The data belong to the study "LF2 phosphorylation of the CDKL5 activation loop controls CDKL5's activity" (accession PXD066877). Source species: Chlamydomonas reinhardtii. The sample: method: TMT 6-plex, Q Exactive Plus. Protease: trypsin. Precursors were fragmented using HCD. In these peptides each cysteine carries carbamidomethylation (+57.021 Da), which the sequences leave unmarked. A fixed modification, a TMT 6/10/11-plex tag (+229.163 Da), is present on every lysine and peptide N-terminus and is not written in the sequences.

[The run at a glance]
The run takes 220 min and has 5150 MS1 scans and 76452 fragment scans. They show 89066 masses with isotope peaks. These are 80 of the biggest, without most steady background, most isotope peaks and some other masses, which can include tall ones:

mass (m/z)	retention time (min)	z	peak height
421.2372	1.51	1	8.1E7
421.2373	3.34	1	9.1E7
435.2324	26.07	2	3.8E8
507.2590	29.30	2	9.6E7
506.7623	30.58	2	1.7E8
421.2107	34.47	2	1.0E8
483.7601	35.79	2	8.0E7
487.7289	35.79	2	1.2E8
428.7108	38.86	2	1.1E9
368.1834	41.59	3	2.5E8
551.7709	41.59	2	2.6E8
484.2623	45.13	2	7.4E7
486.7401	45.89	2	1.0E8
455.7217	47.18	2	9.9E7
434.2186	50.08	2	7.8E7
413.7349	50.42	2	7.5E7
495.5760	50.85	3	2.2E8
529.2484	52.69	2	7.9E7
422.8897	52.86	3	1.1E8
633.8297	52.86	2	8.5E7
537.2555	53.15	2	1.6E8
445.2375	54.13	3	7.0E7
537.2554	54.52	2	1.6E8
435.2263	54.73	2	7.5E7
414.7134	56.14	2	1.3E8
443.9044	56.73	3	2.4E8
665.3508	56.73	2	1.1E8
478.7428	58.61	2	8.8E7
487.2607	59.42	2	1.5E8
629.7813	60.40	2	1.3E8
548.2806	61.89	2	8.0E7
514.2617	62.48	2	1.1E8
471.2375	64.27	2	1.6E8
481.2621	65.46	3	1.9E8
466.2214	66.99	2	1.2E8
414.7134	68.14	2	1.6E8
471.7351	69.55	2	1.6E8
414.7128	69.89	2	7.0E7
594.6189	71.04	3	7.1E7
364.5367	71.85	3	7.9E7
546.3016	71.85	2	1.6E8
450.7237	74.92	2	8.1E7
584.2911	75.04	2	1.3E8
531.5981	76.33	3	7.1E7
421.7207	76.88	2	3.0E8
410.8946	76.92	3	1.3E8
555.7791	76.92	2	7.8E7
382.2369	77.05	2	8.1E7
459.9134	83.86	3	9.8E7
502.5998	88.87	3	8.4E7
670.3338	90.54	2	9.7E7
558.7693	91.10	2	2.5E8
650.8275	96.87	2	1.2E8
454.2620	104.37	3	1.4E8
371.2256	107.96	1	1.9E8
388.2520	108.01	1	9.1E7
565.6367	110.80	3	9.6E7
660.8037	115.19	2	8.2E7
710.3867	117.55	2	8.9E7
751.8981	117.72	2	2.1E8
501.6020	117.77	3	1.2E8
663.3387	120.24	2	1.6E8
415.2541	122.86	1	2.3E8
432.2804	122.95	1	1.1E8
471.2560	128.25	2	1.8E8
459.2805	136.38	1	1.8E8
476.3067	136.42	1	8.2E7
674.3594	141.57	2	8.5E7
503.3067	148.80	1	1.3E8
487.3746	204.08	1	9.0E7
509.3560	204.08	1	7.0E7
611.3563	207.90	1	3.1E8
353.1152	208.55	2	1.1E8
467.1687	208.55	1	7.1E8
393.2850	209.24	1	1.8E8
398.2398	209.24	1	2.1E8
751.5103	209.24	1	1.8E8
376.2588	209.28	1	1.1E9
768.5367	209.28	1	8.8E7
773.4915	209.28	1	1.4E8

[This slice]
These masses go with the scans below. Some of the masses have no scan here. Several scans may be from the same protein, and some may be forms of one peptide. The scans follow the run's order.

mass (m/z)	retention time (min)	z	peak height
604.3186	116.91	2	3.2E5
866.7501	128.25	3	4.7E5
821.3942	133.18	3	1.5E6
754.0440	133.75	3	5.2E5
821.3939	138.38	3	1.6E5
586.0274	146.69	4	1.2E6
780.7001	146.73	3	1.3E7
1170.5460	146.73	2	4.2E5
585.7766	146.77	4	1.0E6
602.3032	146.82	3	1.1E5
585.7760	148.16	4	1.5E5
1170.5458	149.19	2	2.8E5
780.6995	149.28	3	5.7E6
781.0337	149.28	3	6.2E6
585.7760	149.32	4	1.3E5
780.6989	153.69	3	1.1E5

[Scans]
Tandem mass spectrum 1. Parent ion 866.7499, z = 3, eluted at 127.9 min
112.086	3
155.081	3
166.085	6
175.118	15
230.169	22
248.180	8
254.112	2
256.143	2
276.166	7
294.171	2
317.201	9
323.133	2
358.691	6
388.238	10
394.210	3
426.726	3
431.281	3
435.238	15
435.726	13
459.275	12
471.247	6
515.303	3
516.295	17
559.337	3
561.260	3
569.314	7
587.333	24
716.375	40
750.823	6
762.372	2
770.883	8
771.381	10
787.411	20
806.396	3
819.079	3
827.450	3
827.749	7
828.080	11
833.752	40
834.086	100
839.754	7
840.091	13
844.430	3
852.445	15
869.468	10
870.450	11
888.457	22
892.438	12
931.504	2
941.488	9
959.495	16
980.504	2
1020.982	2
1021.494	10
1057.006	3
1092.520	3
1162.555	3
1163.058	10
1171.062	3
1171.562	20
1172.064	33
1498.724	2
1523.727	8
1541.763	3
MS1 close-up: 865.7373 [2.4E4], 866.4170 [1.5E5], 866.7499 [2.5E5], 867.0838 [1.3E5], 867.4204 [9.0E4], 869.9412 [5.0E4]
Proposed peptides:
- SAAGAEATAPSSSGQQPWAT(+79.97)RTR isolated at M+1 | 85%
- SAAGAEATAPSSSGQQPWATRT(+79.97)R isolated at M+1 | 10%
The site of the modification is ambiguous.
Assignments, assuming the first: imm(R-NH3) at 112.086 | y1 at 175.118 | intact tag at 230.169 | y2 at 276.166 | b1 at 317.201 | b2 at 388.238 | a3 at 431.281 | y7-H3PO4^2 at 435.238 | b3 at 459.275 | y4-H3PO4 at 515.303 | b4 at 516.295 | a5 at 559.337 | b5 at 587.333 | b6 at 716.375 | y14-H3PO4^2 at 770.883 | y14-H3PO4^2+i at 771.381 | b7 at 787.411 | y15-H3PO4^2 at 806.396 | prec-H3PO4^3 at 833.752 | prec-H3PO4^3+i at 834.086 | y7-H3PO4 at 869.468 | b8-H2O at 870.450 | b8 at 888.457 | y17-H3PO4^2 at 892.438 | a9 at 931.504 | b9-H2O at 941.488 | b9 at 959.495

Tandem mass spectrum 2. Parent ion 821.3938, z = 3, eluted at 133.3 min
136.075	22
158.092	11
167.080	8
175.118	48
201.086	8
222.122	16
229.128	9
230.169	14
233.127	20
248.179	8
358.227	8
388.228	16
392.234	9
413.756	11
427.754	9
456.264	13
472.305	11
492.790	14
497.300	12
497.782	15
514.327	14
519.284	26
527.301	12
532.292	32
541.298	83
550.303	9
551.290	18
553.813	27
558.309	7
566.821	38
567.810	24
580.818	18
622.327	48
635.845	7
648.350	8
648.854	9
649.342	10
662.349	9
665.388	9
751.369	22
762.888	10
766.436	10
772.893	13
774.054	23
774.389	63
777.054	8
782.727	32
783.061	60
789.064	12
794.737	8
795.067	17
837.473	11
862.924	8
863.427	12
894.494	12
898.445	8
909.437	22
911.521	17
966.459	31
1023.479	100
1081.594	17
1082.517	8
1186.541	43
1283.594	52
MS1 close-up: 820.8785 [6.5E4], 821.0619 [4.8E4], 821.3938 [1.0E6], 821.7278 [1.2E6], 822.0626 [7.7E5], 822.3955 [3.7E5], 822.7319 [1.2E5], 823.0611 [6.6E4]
Proposed peptides:
- QRPATAGT(+79.97)SPYGGSAEAYAAAR | 60%
- QRPATAGTS(+79.97)PYGGSAEAYAAAR | 35%
The site of the modification is ambiguous.
Assignments, assuming the first: imm(Y) at 136.075 | y1-NH3 at 158.092 | y1 at 175.118 | internal AE at 201.086 | y2-NH3 at 229.128 | intact tag at 230.169 | b1 at 358.227 | y4 at 388.228 | b5^2 at 392.234 | b6^2 at 427.754 | b7^2 at 456.264 | b2-NH3 at 497.300 | b8-H3PO4^2 at 497.782 | b2 at 514.327 | b9-H3PO4^2 at 541.298 | y5 at 551.290 | y6 at 622.327 | b4-NH3 at 665.388 | y7 at 751.369 | b5-NH3 at 766.436 | b6-NH3 at 837.473 | b7-NH3 at 894.494 | y9 at 909.437 | b7 at 911.521 | y10 at 966.459 | y11 at 1023.479 | b9-H3PO4 at 1081.594 | y12 at 1186.541 | y13 at 1283.594

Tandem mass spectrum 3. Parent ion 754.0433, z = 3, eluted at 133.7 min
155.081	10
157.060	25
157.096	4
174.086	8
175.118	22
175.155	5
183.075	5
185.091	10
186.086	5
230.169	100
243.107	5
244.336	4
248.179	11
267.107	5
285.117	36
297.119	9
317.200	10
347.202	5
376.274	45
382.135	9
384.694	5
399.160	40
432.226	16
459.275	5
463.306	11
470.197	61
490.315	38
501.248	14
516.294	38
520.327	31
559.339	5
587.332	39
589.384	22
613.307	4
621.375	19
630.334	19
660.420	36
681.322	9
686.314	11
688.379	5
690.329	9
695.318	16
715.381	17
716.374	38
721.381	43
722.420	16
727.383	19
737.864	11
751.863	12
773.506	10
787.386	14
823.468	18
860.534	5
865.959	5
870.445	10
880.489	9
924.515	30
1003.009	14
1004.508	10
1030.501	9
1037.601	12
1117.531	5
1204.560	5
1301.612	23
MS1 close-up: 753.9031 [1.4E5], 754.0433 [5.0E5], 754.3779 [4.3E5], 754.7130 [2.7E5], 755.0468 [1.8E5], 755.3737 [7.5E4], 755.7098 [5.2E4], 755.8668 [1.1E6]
Proposed peptides:
- SAAGAEATAPSSSGQQPWATR | 99%
Assignments: y1 at 175.118 | intact tag at 230.169 | b1 at 317.200 | y3 at 347.202 | b3 at 459.275 | b4 at 516.294 | a5 at 559.339 | b5 at 587.332 | y5-NH3 at 613.307 | y5 at 630.334 | a6 at 688.379 | b6 at 716.374 | b8-H2O at 870.445 | y9 at 1030.501 | y10 at 1117.531 | y11 at 1204.560 | y12 at 1301.612

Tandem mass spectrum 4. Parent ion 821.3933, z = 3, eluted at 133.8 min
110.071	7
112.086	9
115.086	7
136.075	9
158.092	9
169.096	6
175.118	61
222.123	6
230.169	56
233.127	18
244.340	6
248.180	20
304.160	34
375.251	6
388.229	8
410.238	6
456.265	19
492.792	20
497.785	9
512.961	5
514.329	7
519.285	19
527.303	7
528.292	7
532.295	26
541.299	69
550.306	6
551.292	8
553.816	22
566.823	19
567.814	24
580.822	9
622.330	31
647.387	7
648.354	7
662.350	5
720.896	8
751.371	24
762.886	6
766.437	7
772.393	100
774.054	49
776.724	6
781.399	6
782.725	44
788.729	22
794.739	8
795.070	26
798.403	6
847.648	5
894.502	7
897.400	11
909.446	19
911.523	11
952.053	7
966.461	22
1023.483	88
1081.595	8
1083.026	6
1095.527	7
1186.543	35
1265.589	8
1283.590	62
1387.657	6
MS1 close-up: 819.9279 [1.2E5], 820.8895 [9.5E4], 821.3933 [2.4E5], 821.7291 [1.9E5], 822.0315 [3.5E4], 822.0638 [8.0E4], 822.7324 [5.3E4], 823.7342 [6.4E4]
Proposed peptides:
- QRPATAGT(+79.97)SPYGGSAEAYAAAR | 50%
- QRPATAGTS(+79.97)PYGGSAEAYAAAR | 45%
The site of the modification is ambiguous.
Assignments, assuming the first: imm(R-NH3) at 112.086 | imm(Y) at 136.075 | y1-NH3 at 158.092 | internal PA at 169.096 | y1 at 175.118 | intact tag at 230.169 | y4 at 388.229 | b7^2 at 456.265 | b8-H3PO4^2 at 497.785 | b2 at 514.329 | b9-H3PO4^2 at 541.299 | y5 at 551.292 | y6 at 622.330 | y7 at 751.371 | b5-NH3 at 766.437 | prec-H3PO4^3 at 788.729 | b7-NH3 at 894.502 | y9 at 909.446 | b7 at 911.523 | y10 at 966.461 | y11 at 1023.483 | b9-H3PO4 at 1081.595 | y12 at 1186.543 | y13-H2O at 1265.589 | y13 at 1283.590

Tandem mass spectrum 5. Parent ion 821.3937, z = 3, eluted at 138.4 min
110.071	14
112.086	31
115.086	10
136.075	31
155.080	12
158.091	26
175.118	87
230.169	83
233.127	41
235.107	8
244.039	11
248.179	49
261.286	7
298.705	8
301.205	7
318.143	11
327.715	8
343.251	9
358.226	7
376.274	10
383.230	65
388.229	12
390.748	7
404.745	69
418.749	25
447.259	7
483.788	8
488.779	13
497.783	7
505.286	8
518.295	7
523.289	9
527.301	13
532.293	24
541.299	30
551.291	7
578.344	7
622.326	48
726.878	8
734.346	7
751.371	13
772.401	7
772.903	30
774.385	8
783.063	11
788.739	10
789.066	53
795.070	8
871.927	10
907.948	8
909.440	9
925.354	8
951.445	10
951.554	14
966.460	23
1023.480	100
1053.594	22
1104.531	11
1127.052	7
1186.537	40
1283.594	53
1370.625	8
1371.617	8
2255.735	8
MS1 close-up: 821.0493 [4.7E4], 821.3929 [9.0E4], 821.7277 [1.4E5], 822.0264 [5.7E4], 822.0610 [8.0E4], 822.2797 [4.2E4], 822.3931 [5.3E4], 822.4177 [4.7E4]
Proposed peptides:
- QRPAT(+79.97)AGTSPYGGSAEAYAAAR | 99%
Assignments: imm(R-NH3) at 112.086 | imm(Y) at 136.075 | y1-NH3 at 158.091 | y1 at 175.118 | intact tag at 230.169 | internal AY at 235.107 | internal PYG at 318.143 | b1 at 358.226 | b5-H3PO4^2 at 383.230 | y4 at 388.229 | b6-H3PO4^2 at 418.749 | b7-H3PO4^2 at 447.259 | b8-H3PO4^2 at 497.783 | b9-H3PO4^2 at 541.299 | y5 at 551.291 | y6 at 622.326 | y7-NH3 at 734.346 | y7 at 751.371 | b16-H3PO4^2 at 871.927 | y9 at 909.440 | y10 at 966.460 | y11 at 1023.480 | y12 at 1186.537 | y13 at 1283.594 | y14 at 1370.625 | y14+i at 1371.617

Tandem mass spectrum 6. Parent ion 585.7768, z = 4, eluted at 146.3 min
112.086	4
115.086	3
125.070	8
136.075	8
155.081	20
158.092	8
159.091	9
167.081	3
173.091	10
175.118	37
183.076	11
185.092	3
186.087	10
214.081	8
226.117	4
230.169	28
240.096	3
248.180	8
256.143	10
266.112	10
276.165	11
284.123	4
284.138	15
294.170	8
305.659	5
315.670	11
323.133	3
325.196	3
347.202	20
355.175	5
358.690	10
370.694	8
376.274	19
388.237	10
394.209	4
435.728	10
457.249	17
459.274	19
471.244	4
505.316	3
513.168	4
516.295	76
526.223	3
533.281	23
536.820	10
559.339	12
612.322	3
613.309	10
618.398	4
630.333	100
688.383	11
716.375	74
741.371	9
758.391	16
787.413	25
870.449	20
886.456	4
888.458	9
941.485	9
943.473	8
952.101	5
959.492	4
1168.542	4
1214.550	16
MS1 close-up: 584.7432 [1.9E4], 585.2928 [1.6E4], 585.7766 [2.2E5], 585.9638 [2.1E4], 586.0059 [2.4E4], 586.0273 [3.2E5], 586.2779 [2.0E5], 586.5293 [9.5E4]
Proposed peptides:
- SAAGAEATAPS(+79.97)SSGQQPWATR | 35%
- SAAGAEATAPSSS(+79.97)GQQPWATR | 30%
- SAAGAEATAPSS(+79.97)SGQQPWATR | 30%
The site of the modification is ambiguous.
Assignments, assuming the first: imm(R-NH3) at 112.086 | internal AT-H2O at 155.081 | y1-NH3 at 158.092 | imm(W) at 159.091 | internal AT at 173.091 | y1 at 175.118 | internal GQ at 186.087 | internal QP at 226.117 | intact tag at 230.169 | internal PW-CO at 256.143 | y2 at 276.165 | internal PW at 284.138 | y5^2 at 315.670 | y3 at 347.202 | internal PWA at 355.175 | y6-H2O^2 at 370.694 | b2 at 388.237 | b3 at 459.274 | b4 at 516.295 | y4 at 533.281 | y5-H2O at 612.322 | y5-NH3 at 613.309 | y5 at 630.333 | a6 at 688.383 | b6 at 716.375 | y6-NH3 at 741.371 | y6 at 758.391 | b7 at 787.413 | b8-H2O at 870.449 | y7 at 886.456 | b8 at 888.458 | b9-H2O at 941.485 | y8 at 943.473 | b9 at 959.492

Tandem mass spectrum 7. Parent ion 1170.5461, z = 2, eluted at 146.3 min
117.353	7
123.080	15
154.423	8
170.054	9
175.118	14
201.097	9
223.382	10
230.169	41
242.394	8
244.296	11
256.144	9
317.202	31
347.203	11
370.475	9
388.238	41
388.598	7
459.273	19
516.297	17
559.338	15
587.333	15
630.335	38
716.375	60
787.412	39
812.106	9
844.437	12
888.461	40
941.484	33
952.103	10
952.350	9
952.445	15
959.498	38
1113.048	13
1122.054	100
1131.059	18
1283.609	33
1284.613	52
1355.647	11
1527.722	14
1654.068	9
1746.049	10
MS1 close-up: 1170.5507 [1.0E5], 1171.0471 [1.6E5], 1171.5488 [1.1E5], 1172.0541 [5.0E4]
Proposed peptides:
- SAAGAEATAPSS(+79.97)SGQQPWATR | 35%
- SAAGAEATAPS(+79.97)SSGQQPWATR | 30%
- SAAGAEATAPSSS(+79.97)GQQPWATR | 30%
The site of the modification is ambiguous.
Assignments, assuming the first: y1 at 175.118 | intact tag at 230.169 | b1 at 317.202 | y3 at 347.203 | b2 at 388.238 | b3 at 459.273 | b4 at 516.297 | a5 at 559.338 | b5 at 587.333 | y5 at 630.335 | b6 at 716.375 | b7 at 787.412 | b8 at 888.461 | b9-H2O at 941.484 | b9 at 959.498 | y12-H3PO4 at 1283.609

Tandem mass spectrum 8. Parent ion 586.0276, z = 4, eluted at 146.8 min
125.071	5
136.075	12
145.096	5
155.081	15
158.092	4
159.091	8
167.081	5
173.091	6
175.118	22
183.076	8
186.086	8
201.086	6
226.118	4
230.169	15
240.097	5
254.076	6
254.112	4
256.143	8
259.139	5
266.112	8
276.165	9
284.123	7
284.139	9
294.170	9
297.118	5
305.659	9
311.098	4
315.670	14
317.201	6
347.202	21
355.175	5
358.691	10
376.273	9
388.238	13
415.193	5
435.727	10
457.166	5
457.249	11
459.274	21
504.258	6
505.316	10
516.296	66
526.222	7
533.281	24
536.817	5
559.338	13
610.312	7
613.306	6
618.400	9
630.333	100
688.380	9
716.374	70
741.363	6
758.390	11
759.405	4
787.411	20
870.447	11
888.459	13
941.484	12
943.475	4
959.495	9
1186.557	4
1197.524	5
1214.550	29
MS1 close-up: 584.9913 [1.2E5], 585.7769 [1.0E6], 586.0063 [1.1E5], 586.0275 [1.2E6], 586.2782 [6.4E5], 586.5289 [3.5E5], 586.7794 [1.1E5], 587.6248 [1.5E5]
Proposed peptides:
- SAAGAEATAPS(+79.97)SSGQQPWATR isolated at M+1 | 35%
- SAAGAEATAPSSS(+79.97)GQQPWATR isolated at M+1 | 35%
- SAAGAEATAPSS(+79.97)SGQQPWATR isolated at M+1 | 30%
The site of the modification is ambiguous.
Assignments, assuming the first: internal AT-CO at 145.096 | internal AT-H2O at 155.081 | y1-NH3 at 158.092 | imm(W) at 159.091 | internal AT at 173.091 | y1 at 175.118 | internal AE-H2O at 183.076 | internal GQ at 186.086 | internal AE at 201.086 | internal QP at 226.118 | intact tag at 230.169 | internal PW-CO at 256.143 | y2-NH3 at 259.139 | y2 at 276.165 | internal PW at 284.139 | y5^2 at 315.670 | b1 at 317.201 | y3 at 347.202 | internal PWA at 355.175 | b2 at 388.238 | b3 at 459.274 | b4 at 516.296 | y4 at 533.281 | y5-NH3 at 613.306 | y5 at 630.333 | a6 at 688.380 | b6 at 716.374 | y6-NH3 at 741.363 | y6 at 758.390 | b7 at 787.411 | b8-H2O at 870.447 | b8 at 888.459 | b9-H2O at 941.484 | y8 at 943.475 | b9 at 959.495 | y11-H3PO4 at 1186.557

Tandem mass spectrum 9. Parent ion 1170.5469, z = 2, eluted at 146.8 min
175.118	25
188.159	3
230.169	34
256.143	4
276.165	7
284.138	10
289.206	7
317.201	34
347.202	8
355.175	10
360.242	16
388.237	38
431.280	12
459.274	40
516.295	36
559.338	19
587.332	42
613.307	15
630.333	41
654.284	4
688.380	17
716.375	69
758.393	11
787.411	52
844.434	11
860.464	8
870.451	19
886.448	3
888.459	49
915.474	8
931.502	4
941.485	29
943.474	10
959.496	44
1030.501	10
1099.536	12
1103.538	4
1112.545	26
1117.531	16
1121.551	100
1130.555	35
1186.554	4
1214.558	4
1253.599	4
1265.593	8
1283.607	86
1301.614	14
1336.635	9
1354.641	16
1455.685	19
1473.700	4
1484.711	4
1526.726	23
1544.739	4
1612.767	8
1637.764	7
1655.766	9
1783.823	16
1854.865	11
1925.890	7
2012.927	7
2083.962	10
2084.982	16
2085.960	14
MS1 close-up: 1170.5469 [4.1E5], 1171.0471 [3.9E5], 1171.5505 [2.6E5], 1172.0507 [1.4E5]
Relative to scan 3, this peptide measures about 79.97 Da heavier. Shared peaks include that scan's b4, b5, b6, y1, y3, y5, y9 and y10.
Proposed peptides:
- SAAGAEATAPS(+79.97)SSGQQPWATR | 90%
- SAAGAEATAPSS(+79.97)SGQQPWATR | 5%
The site of the modification is ambiguous.
Assignments, assuming the first: y1 at 175.118 | intact tag at 230.169 | internal PW-CO at 256.143 | y2 at 276.165 | internal PW at 284.138 | a1 at 289.206 | b1 at 317.201 | y3 at 347.202 | internal PWA at 355.175 | a2 at 360.242 | b2 at 388.237 | a3 at 431.280 | b3 at 459.274 | b4 at 516.295 | a5 at 559.338 | b5 at 587.332 | y5-NH3 at 613.307 | y5 at 630.333 | a6 at 688.380 | b6 at 716.375 | y6 at 758.393 | b7 at 787.411 | a8 at 860.464 | b8-H2O at 870.451 | y7 at 886.448 | b8 at 888.459 | a9 at 931.502 | b9-H2O at 941.485 | y8 at 943.474 | b9 at 959.496 | y9 at 1030.501 | y10 at 1117.531 | prec-H3PO4^2 at 1121.551 | y11-H3PO4 at 1186.554 | y12-H3PO4 at 1283.607 | y13-H3PO4 at 1354.641 | y14-H3PO4 at 1455.685 | b15-H3PO4 at 1484.711 | y15-H3PO4 at 1526.726 | b16-H3PO4 at 1612.767 | y16-H3PO4 at 1655.766 | y18-H3PO4 at 1783.823 | y19-H3PO4 at 1854.865 | y20-H3PO4 at 1925.890

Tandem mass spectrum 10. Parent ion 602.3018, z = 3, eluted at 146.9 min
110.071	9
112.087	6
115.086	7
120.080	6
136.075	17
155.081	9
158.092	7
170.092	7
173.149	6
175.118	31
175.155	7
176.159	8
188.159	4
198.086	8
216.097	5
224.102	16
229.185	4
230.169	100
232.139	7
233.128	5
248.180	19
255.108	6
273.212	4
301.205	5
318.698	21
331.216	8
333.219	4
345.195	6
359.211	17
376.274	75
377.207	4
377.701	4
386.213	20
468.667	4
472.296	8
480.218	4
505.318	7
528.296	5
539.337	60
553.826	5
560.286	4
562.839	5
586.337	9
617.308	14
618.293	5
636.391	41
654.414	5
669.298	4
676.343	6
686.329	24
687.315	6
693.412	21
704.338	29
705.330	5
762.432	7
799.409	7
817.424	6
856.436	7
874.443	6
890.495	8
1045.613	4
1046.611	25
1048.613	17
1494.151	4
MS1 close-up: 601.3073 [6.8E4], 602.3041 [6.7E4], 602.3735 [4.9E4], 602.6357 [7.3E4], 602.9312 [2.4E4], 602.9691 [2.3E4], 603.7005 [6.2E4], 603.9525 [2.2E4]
Proposed peptides:
- DTNGSLGAS(+79.97)GPYK | 99%
Assignments: imm(Y) at 136.075 | internal GP at 155.081 | internal TN-H2O at 198.086 | internal TN at 216.097 | intact tag at 230.169 | y3^2 at 318.698 | b1 at 345.195 | y1 at 376.274 | y2 at 539.337 | b3 at 560.286 | b4 at 617.308 | y3 at 636.391 | a5 at 676.343 | b5-H2O at 686.329 | b5-NH3 at 687.315 | y4 at 693.412 | b5 at 704.338 | y5-H3PO4 at 762.432 | b6-H2O at 799.409 | b6 at 817.424 | b7-H2O at 856.436 | b7 at 874.443 | y7-H3PO4 at 890.495

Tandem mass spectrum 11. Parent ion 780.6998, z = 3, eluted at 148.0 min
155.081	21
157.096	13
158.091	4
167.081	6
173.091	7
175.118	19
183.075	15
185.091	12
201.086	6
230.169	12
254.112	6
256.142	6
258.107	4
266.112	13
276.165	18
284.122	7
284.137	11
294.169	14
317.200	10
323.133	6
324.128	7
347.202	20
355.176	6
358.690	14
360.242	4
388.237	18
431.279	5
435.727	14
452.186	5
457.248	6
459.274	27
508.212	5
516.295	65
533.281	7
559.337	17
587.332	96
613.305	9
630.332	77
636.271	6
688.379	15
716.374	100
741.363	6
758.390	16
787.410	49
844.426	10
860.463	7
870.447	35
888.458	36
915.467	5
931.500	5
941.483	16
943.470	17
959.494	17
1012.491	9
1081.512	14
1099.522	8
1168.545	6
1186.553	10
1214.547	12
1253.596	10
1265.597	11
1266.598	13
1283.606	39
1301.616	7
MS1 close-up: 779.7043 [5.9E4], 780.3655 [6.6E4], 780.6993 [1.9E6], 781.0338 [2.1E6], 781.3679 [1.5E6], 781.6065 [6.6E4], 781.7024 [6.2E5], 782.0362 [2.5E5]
Same neutral mass as scan 9, at another charge. A modification may sit on another residue here, which would move the fragments between the two sites. The peaks in common include scan 9's b8, b9, y1, y2, y3, y5, y6 and y8.
Proposed peptides:
- SAAGAEATAPSSS(+79.97)GQQPWATR | 80%
- SAAGAEATAPSS(+79.97)SGQQPWATR | 15%
The site of the modification is ambiguous.
Assignments, assuming the first: internal AT-H2O at 155.081 | internal PS-CO at 157.096 | y1-NH3 at 158.091 | internal PS-H2O at 167.081 | internal AT at 173.091 | y1 at 175.118 | internal AE-H2O at 183.075 | internal PS at 185.091 | internal AE at 201.086 | intact tag at 230.169 | internal PW-CO at 256.142 | internal GAE at 258.107 | y2 at 276.165 | internal PW at 284.137 | b1 at 317.200 | y3 at 347.202 | internal PWA at 355.176 | a2 at 360.242 | b2 at 388.237 | a3 at 431.279 | b3 at 459.274 | b4 at 516.295 | y4 at 533.281 | a5 at 559.337 | b5 at 587.332 | y5-NH3 at 613.305 | y5 at 630.332 | a6 at 688.379 | b6 at 716.374 | y6-NH3 at 741.363 | y6 at 758.390 | b7 at 787.410 | a8 at 860.463 | b8-H2O at 870.447 | b8 at 888.458 | a9 at 931.500 | b9-H2O at 941.483 | y8 at 943.470 | b9 at 959.494 | y9-H3PO4 at 1012.491 | y10-H3PO4 at 1099.522 | y11-H3PO4 at 1186.553 | y12-H3PO4 at 1283.606

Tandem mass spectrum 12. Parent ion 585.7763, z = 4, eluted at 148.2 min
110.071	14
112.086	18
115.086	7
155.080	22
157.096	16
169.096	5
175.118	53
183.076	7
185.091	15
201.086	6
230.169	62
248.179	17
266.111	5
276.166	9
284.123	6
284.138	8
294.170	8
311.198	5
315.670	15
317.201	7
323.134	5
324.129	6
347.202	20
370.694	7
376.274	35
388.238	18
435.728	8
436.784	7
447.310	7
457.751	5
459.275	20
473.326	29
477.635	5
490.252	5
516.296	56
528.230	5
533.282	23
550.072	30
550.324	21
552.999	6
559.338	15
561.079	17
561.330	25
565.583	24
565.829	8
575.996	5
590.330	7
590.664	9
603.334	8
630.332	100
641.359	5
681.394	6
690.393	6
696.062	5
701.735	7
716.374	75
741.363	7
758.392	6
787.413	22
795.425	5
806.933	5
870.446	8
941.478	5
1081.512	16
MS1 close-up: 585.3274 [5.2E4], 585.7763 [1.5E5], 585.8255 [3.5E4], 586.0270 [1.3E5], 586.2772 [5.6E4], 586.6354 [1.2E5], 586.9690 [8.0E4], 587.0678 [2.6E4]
Same neutral mass as scan 9, at another charge. A modification may sit on another residue here, which would move the fragments between the two sites. The peaks in common include scan 9's b4, b6, b7, y1, y2, y3, y5 and y6.
Proposed peptides:
- SAAGAEAT(+79.97)APSSSGQQPWATR | 50%
- SAAGAEATAPSSS(+79.97)GQQPWATR | 15%
- SAAGAEATAPSS(+79.97)SGQQPWATR | 15%
- SAAGAEATAPS(+79.97)SSGQQPWATR | 15%
The site of the modification is ambiguous.
Assignments, assuming the first: imm(R-NH3) at 112.086 | internal PS-CO at 157.096 | internal AP at 169.096 | y1 at 175.118 | internal AE-H2O at 183.076 | internal PS at 185.091 | internal AE at 201.086 | intact tag at 230.169 | y2 at 276.166 | internal PW at 284.138 | y5^2 at 315.670 | b1 at 317.201 | y3 at 347.202 | y6-H2O^2 at 370.694 | b2 at 388.238 | b3 at 459.275 | b4 at 516.296 | y4 at 533.282 | y5 at 630.332 | b6 at 716.374 | y6-NH3 at 741.363 | y6 at 758.392 | b7 at 787.413 | b8-H3PO4 at 870.446 | b9-H3PO4 at 941.478

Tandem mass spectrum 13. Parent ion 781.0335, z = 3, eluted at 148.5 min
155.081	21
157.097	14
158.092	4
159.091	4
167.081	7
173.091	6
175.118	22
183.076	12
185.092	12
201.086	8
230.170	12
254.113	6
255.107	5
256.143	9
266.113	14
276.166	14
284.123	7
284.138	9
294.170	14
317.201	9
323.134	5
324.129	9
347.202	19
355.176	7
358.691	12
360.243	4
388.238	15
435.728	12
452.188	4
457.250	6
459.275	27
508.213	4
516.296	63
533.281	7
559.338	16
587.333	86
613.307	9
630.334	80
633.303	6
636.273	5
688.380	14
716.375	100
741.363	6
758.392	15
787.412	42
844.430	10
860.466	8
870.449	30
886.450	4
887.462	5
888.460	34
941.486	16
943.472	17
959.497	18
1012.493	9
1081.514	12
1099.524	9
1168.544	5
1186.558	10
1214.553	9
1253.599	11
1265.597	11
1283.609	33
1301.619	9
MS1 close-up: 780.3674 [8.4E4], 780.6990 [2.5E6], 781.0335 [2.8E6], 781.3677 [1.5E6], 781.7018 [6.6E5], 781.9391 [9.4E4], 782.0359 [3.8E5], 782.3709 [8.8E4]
Proposed peptides:
- SAAGAEATAPSSS(+79.97)GQQPWATR isolated at M+1 | 80%
- SAAGAEATAPSS(+79.97)SGQQPWATR isolated at M+1 | 15%
The site of the modification is ambiguous.
Assignments, assuming the first: internal AT-H2O at 155.081 | internal PS-CO at 157.097 | y1-NH3 at 158.092 | imm(W) at 159.091 | internal PS-H2O at 167.081 | internal AT at 173.091 | y1 at 175.118 | internal AE-H2O at 183.076 | internal PS at 185.092 | internal AE at 201.086 | intact tag at 230.170 | internal PW-CO at 256.143 | y2 at 276.166 | internal PW at 284.138 | b1 at 317.201 | y3 at 347.202 | internal PWA at 355.176 | a2 at 360.243 | b2 at 388.238 | b3 at 459.275 | b4 at 516.296 | y4 at 533.281 | a5 at 559.338 | b5 at 587.333 | y5-NH3 at 613.307 | y5 at 630.334 | a6 at 688.380 | b6 at 716.375 | y6-NH3 at 741.363 | y6 at 758.392 | b7 at 787.412 | a8 at 860.466 | b8-H2O at 870.449 | y7 at 886.450 | b8 at 888.460 | b9-H2O at 941.486 | y8 at 943.472 | b9 at 959.497 | y9-H3PO4 at 1012.493 | y10-H3PO4 at 1099.524 | y11-H3PO4 at 1186.558 | y12-H3PO4 at 1283.609

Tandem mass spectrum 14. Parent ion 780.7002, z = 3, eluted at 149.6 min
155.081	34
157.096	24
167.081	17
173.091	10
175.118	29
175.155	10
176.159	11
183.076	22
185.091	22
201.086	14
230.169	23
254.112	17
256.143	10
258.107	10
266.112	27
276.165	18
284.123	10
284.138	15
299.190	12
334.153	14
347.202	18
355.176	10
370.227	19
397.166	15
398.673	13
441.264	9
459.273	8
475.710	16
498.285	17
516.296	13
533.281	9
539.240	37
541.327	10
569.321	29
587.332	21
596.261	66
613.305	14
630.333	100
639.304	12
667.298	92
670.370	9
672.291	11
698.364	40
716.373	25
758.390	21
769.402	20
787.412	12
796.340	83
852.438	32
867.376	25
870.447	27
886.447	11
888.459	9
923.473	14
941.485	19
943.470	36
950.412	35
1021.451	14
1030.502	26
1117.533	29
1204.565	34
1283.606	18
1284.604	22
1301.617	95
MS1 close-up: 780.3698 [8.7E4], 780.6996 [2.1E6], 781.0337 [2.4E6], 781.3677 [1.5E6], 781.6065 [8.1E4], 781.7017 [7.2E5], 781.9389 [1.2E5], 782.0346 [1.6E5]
Same neutral mass as scan 9, in a different charge state, but 3 min later. A modification may sit on another residue here, which would move the fragments between the two sites. Recurring here: scan 9's y2, y3, y5, y6, y7, y8, y9 and y10.
Proposed peptides:
- S(+79.97)AAGAEATAPSSSGQQPWATR | 99%
Assignments: internal AT-H2O at 155.081 | internal PS-CO at 157.096 | internal PS-H2O at 167.081 | internal AT at 173.091 | y1 at 175.118 | internal AE-H2O at 183.076 | internal PS at 185.091 | internal AE at 201.086 | intact tag at 230.169 | internal PW-CO at 256.143 | internal GAE at 258.107 | y2 at 276.165 | internal PW at 284.138 | y3 at 347.202 | internal PWA at 355.176 | b2-H3PO4 at 370.227 | b1 at 397.166 | b3-H3PO4 at 441.264 | b4-H3PO4 at 498.285 | y4 at 533.281 | b3 at 539.240 | b5-H3PO4 at 569.321 | b4 at 596.261 | y5-NH3 at 613.305 | y5 at 630.333 | a5 at 639.304 | b5 at 667.298 | b6-H3PO4 at 698.364 | y6 at 758.390 | b7-H3PO4 at 769.402 | b6 at 796.340 | b7 at 867.376 | b8-H3PO4 at 870.447 | y7 at 886.447 | b9-H3PO4 at 941.485 | y8 at 943.470 | b8-H2O at 950.412 | b9-H2O at 1021.451 | y9 at 1030.502 | y10 at 1117.533 | y11 at 1204.565 | y12-H2O at 1283.606 | y12-H2O+i at 1284.604 | y12 at 1301.617

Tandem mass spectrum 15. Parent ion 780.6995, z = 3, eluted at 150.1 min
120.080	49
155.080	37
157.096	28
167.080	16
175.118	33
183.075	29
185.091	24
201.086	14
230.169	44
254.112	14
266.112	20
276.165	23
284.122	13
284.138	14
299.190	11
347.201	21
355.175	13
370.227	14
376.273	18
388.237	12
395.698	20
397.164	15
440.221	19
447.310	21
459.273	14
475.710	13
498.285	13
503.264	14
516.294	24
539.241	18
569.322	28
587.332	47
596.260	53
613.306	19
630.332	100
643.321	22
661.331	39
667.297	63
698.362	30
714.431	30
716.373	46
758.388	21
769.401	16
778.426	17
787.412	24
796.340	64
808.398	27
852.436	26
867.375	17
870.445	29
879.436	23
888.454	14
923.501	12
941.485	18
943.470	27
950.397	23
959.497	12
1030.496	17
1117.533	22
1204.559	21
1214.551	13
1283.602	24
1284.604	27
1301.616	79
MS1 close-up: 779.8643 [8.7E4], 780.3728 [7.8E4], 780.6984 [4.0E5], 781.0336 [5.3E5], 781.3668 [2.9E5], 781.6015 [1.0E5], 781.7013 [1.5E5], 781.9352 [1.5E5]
Same precursor as scan 14. Recurring here: that scan's y3, y5, y6, y8, y9, y10, y11 and y12.
Proposed peptides:
- S(+79.97)AAGAEATAPSSSGQQPWATR | 90%
Assignments: internal PS-CO at 157.096 | internal PS-H2O at 167.080 | y1 at 175.118 | internal AE-H2O at 183.075 | internal PS at 185.091 | internal AE at 201.086 | intact tag at 230.169 | y2 at 276.165 | internal PW at 284.138 | y3 at 347.201 | internal PWA at 355.175 | b2-H3PO4 at 370.227 | b1 at 397.164 | b4-H3PO4 at 498.285 | b3 at 539.241 | b5-H3PO4 at 569.322 | b4 at 596.260 | y5-NH3 at 613.306 | y5 at 630.332 | b5 at 667.297 | b6-H3PO4 at 698.362 | y6 at 758.388 | b7-H3PO4 at 769.401 | b6 at 796.340 | b7 at 867.375 | b8-H3PO4 at 870.445 | b9-H3PO4 at 941.485 | y8 at 943.470 | y9 at 1030.496 | y10 at 1117.533 | y11 at 1204.559 | y12-H2O at 1283.602 | y12-H2O+i at 1284.604 | y12 at 1301.616

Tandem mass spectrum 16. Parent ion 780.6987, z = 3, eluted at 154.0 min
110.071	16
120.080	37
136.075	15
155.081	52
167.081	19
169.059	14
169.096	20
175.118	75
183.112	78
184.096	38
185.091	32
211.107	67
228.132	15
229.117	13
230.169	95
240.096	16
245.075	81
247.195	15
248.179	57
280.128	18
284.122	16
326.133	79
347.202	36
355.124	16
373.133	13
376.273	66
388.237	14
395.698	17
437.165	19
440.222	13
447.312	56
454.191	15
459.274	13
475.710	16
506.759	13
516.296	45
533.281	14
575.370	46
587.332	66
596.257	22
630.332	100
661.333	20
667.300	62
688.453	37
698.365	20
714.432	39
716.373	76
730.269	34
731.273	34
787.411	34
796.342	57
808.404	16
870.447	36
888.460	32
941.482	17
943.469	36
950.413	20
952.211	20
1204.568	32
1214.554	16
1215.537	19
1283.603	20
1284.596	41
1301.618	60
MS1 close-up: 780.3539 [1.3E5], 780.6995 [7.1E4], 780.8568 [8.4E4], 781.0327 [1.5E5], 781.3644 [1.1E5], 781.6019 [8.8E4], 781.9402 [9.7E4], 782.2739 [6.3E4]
The same precursor as scan 15, but 4 min later. A modification may sit on another residue here, which would move the fragments between the two sites. Shared peaks include that scan's y1, y3, y5, y8, y11 and y12.
Proposed peptides:
- SAAGAEAT(+79.97)APSSSGQQPWATR | 95%
Assignments: y1 at 175.118 | intact tag at 230.169 | y3 at 347.202 | b2 at 388.237 | b3 at 459.274 | b4 at 516.296 | y4 at 533.281 | b5 at 587.332 | y5 at 630.332 | b6-H2O at 698.365 | b6 at 716.373 | b7 at 787.411 | b8-H3PO4 at 870.447 | b9-H3PO4 at 941.482 | y8 at 943.469 | b8-H2O at 950.413 | y11 at 1204.568 | y12-H2O at 1283.603 | y12-NH3 at 1284.596 | y12 at 1301.618

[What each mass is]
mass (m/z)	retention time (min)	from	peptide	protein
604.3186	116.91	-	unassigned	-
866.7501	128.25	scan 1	SAAGAEATAPSSSGQQPWAT(+79.97)RTR isolated at M+1 (site uncertain)	Uncharacterized protein (A8IZF3)
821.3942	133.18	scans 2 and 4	QRPATAGT(+79.97)SPYGGSAEAYAAAR (site uncertain)	Uncharacterized protein (A8IZF3)
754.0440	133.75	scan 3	SAAGAEATAPSSSGQQPWATR	Uncharacterized protein (A8IZF3)
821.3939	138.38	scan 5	QRPAT(+79.97)AGTSPYGGSAEAYAAAR	Uncharacterized protein (A8IZF3)
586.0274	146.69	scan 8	SAAGAEATAPS(+79.97)SSGQQPWATR isolated at M+1 (site uncertain)	Uncharacterized protein (A8IZF3)
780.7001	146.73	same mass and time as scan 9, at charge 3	SAAGAEATAPS(+79.97)SSGQQPWATR (site uncertain)	Uncharacterized protein (A8IZF3)
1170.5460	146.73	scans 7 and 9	SAAGAEATAPS(+79.97)SSGQQPWATR (site uncertain)	Uncharacterized protein (A8IZF3)
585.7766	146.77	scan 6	SAAGAEATAPS(+79.97)SSGQQPWATR (site uncertain)	Uncharacterized protein (A8IZF3)
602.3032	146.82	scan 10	DTNGSLGAS(+79.97)GPYK	Uncharacterized protein (A8IZF3)
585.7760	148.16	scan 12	SAAGAEAT(+79.97)APSSSGQQPWATR (site uncertain)	Uncharacterized protein (A8IZF3)
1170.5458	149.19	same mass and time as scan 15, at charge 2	S(+79.97)AAGAEATAPSSSGQQPWATR	Uncharacterized protein (A8IZF3)
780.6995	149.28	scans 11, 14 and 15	S(+79.97)AAGAEATAPSSSGQQPWATR	Uncharacterized protein (A8IZF3)
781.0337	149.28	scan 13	SAAGAEATAPSSS(+79.97)GQQPWATR isolated at M+1 (site uncertain)	Uncharacterized protein (A8IZF3)
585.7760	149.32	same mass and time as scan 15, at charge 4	S(+79.97)AAGAEATAPSSSGQQPWATR	Uncharacterized protein (A8IZF3)
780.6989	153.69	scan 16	SAAGAEAT(+79.97)APSSSGQQPWATR	Uncharacterized protein (A8IZF3)

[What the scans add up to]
- Scans 1, 2, 3, 4, 5, 6, 7, 8, 9, 10, 11, 12, 13, 14, 15 and 16: 4 peptides of Uncharacterized protein (CHLRE_08g375050v5, A8IZF3). These scans cover residues 58-80, 87-99 and 207-228 of its 287 residues.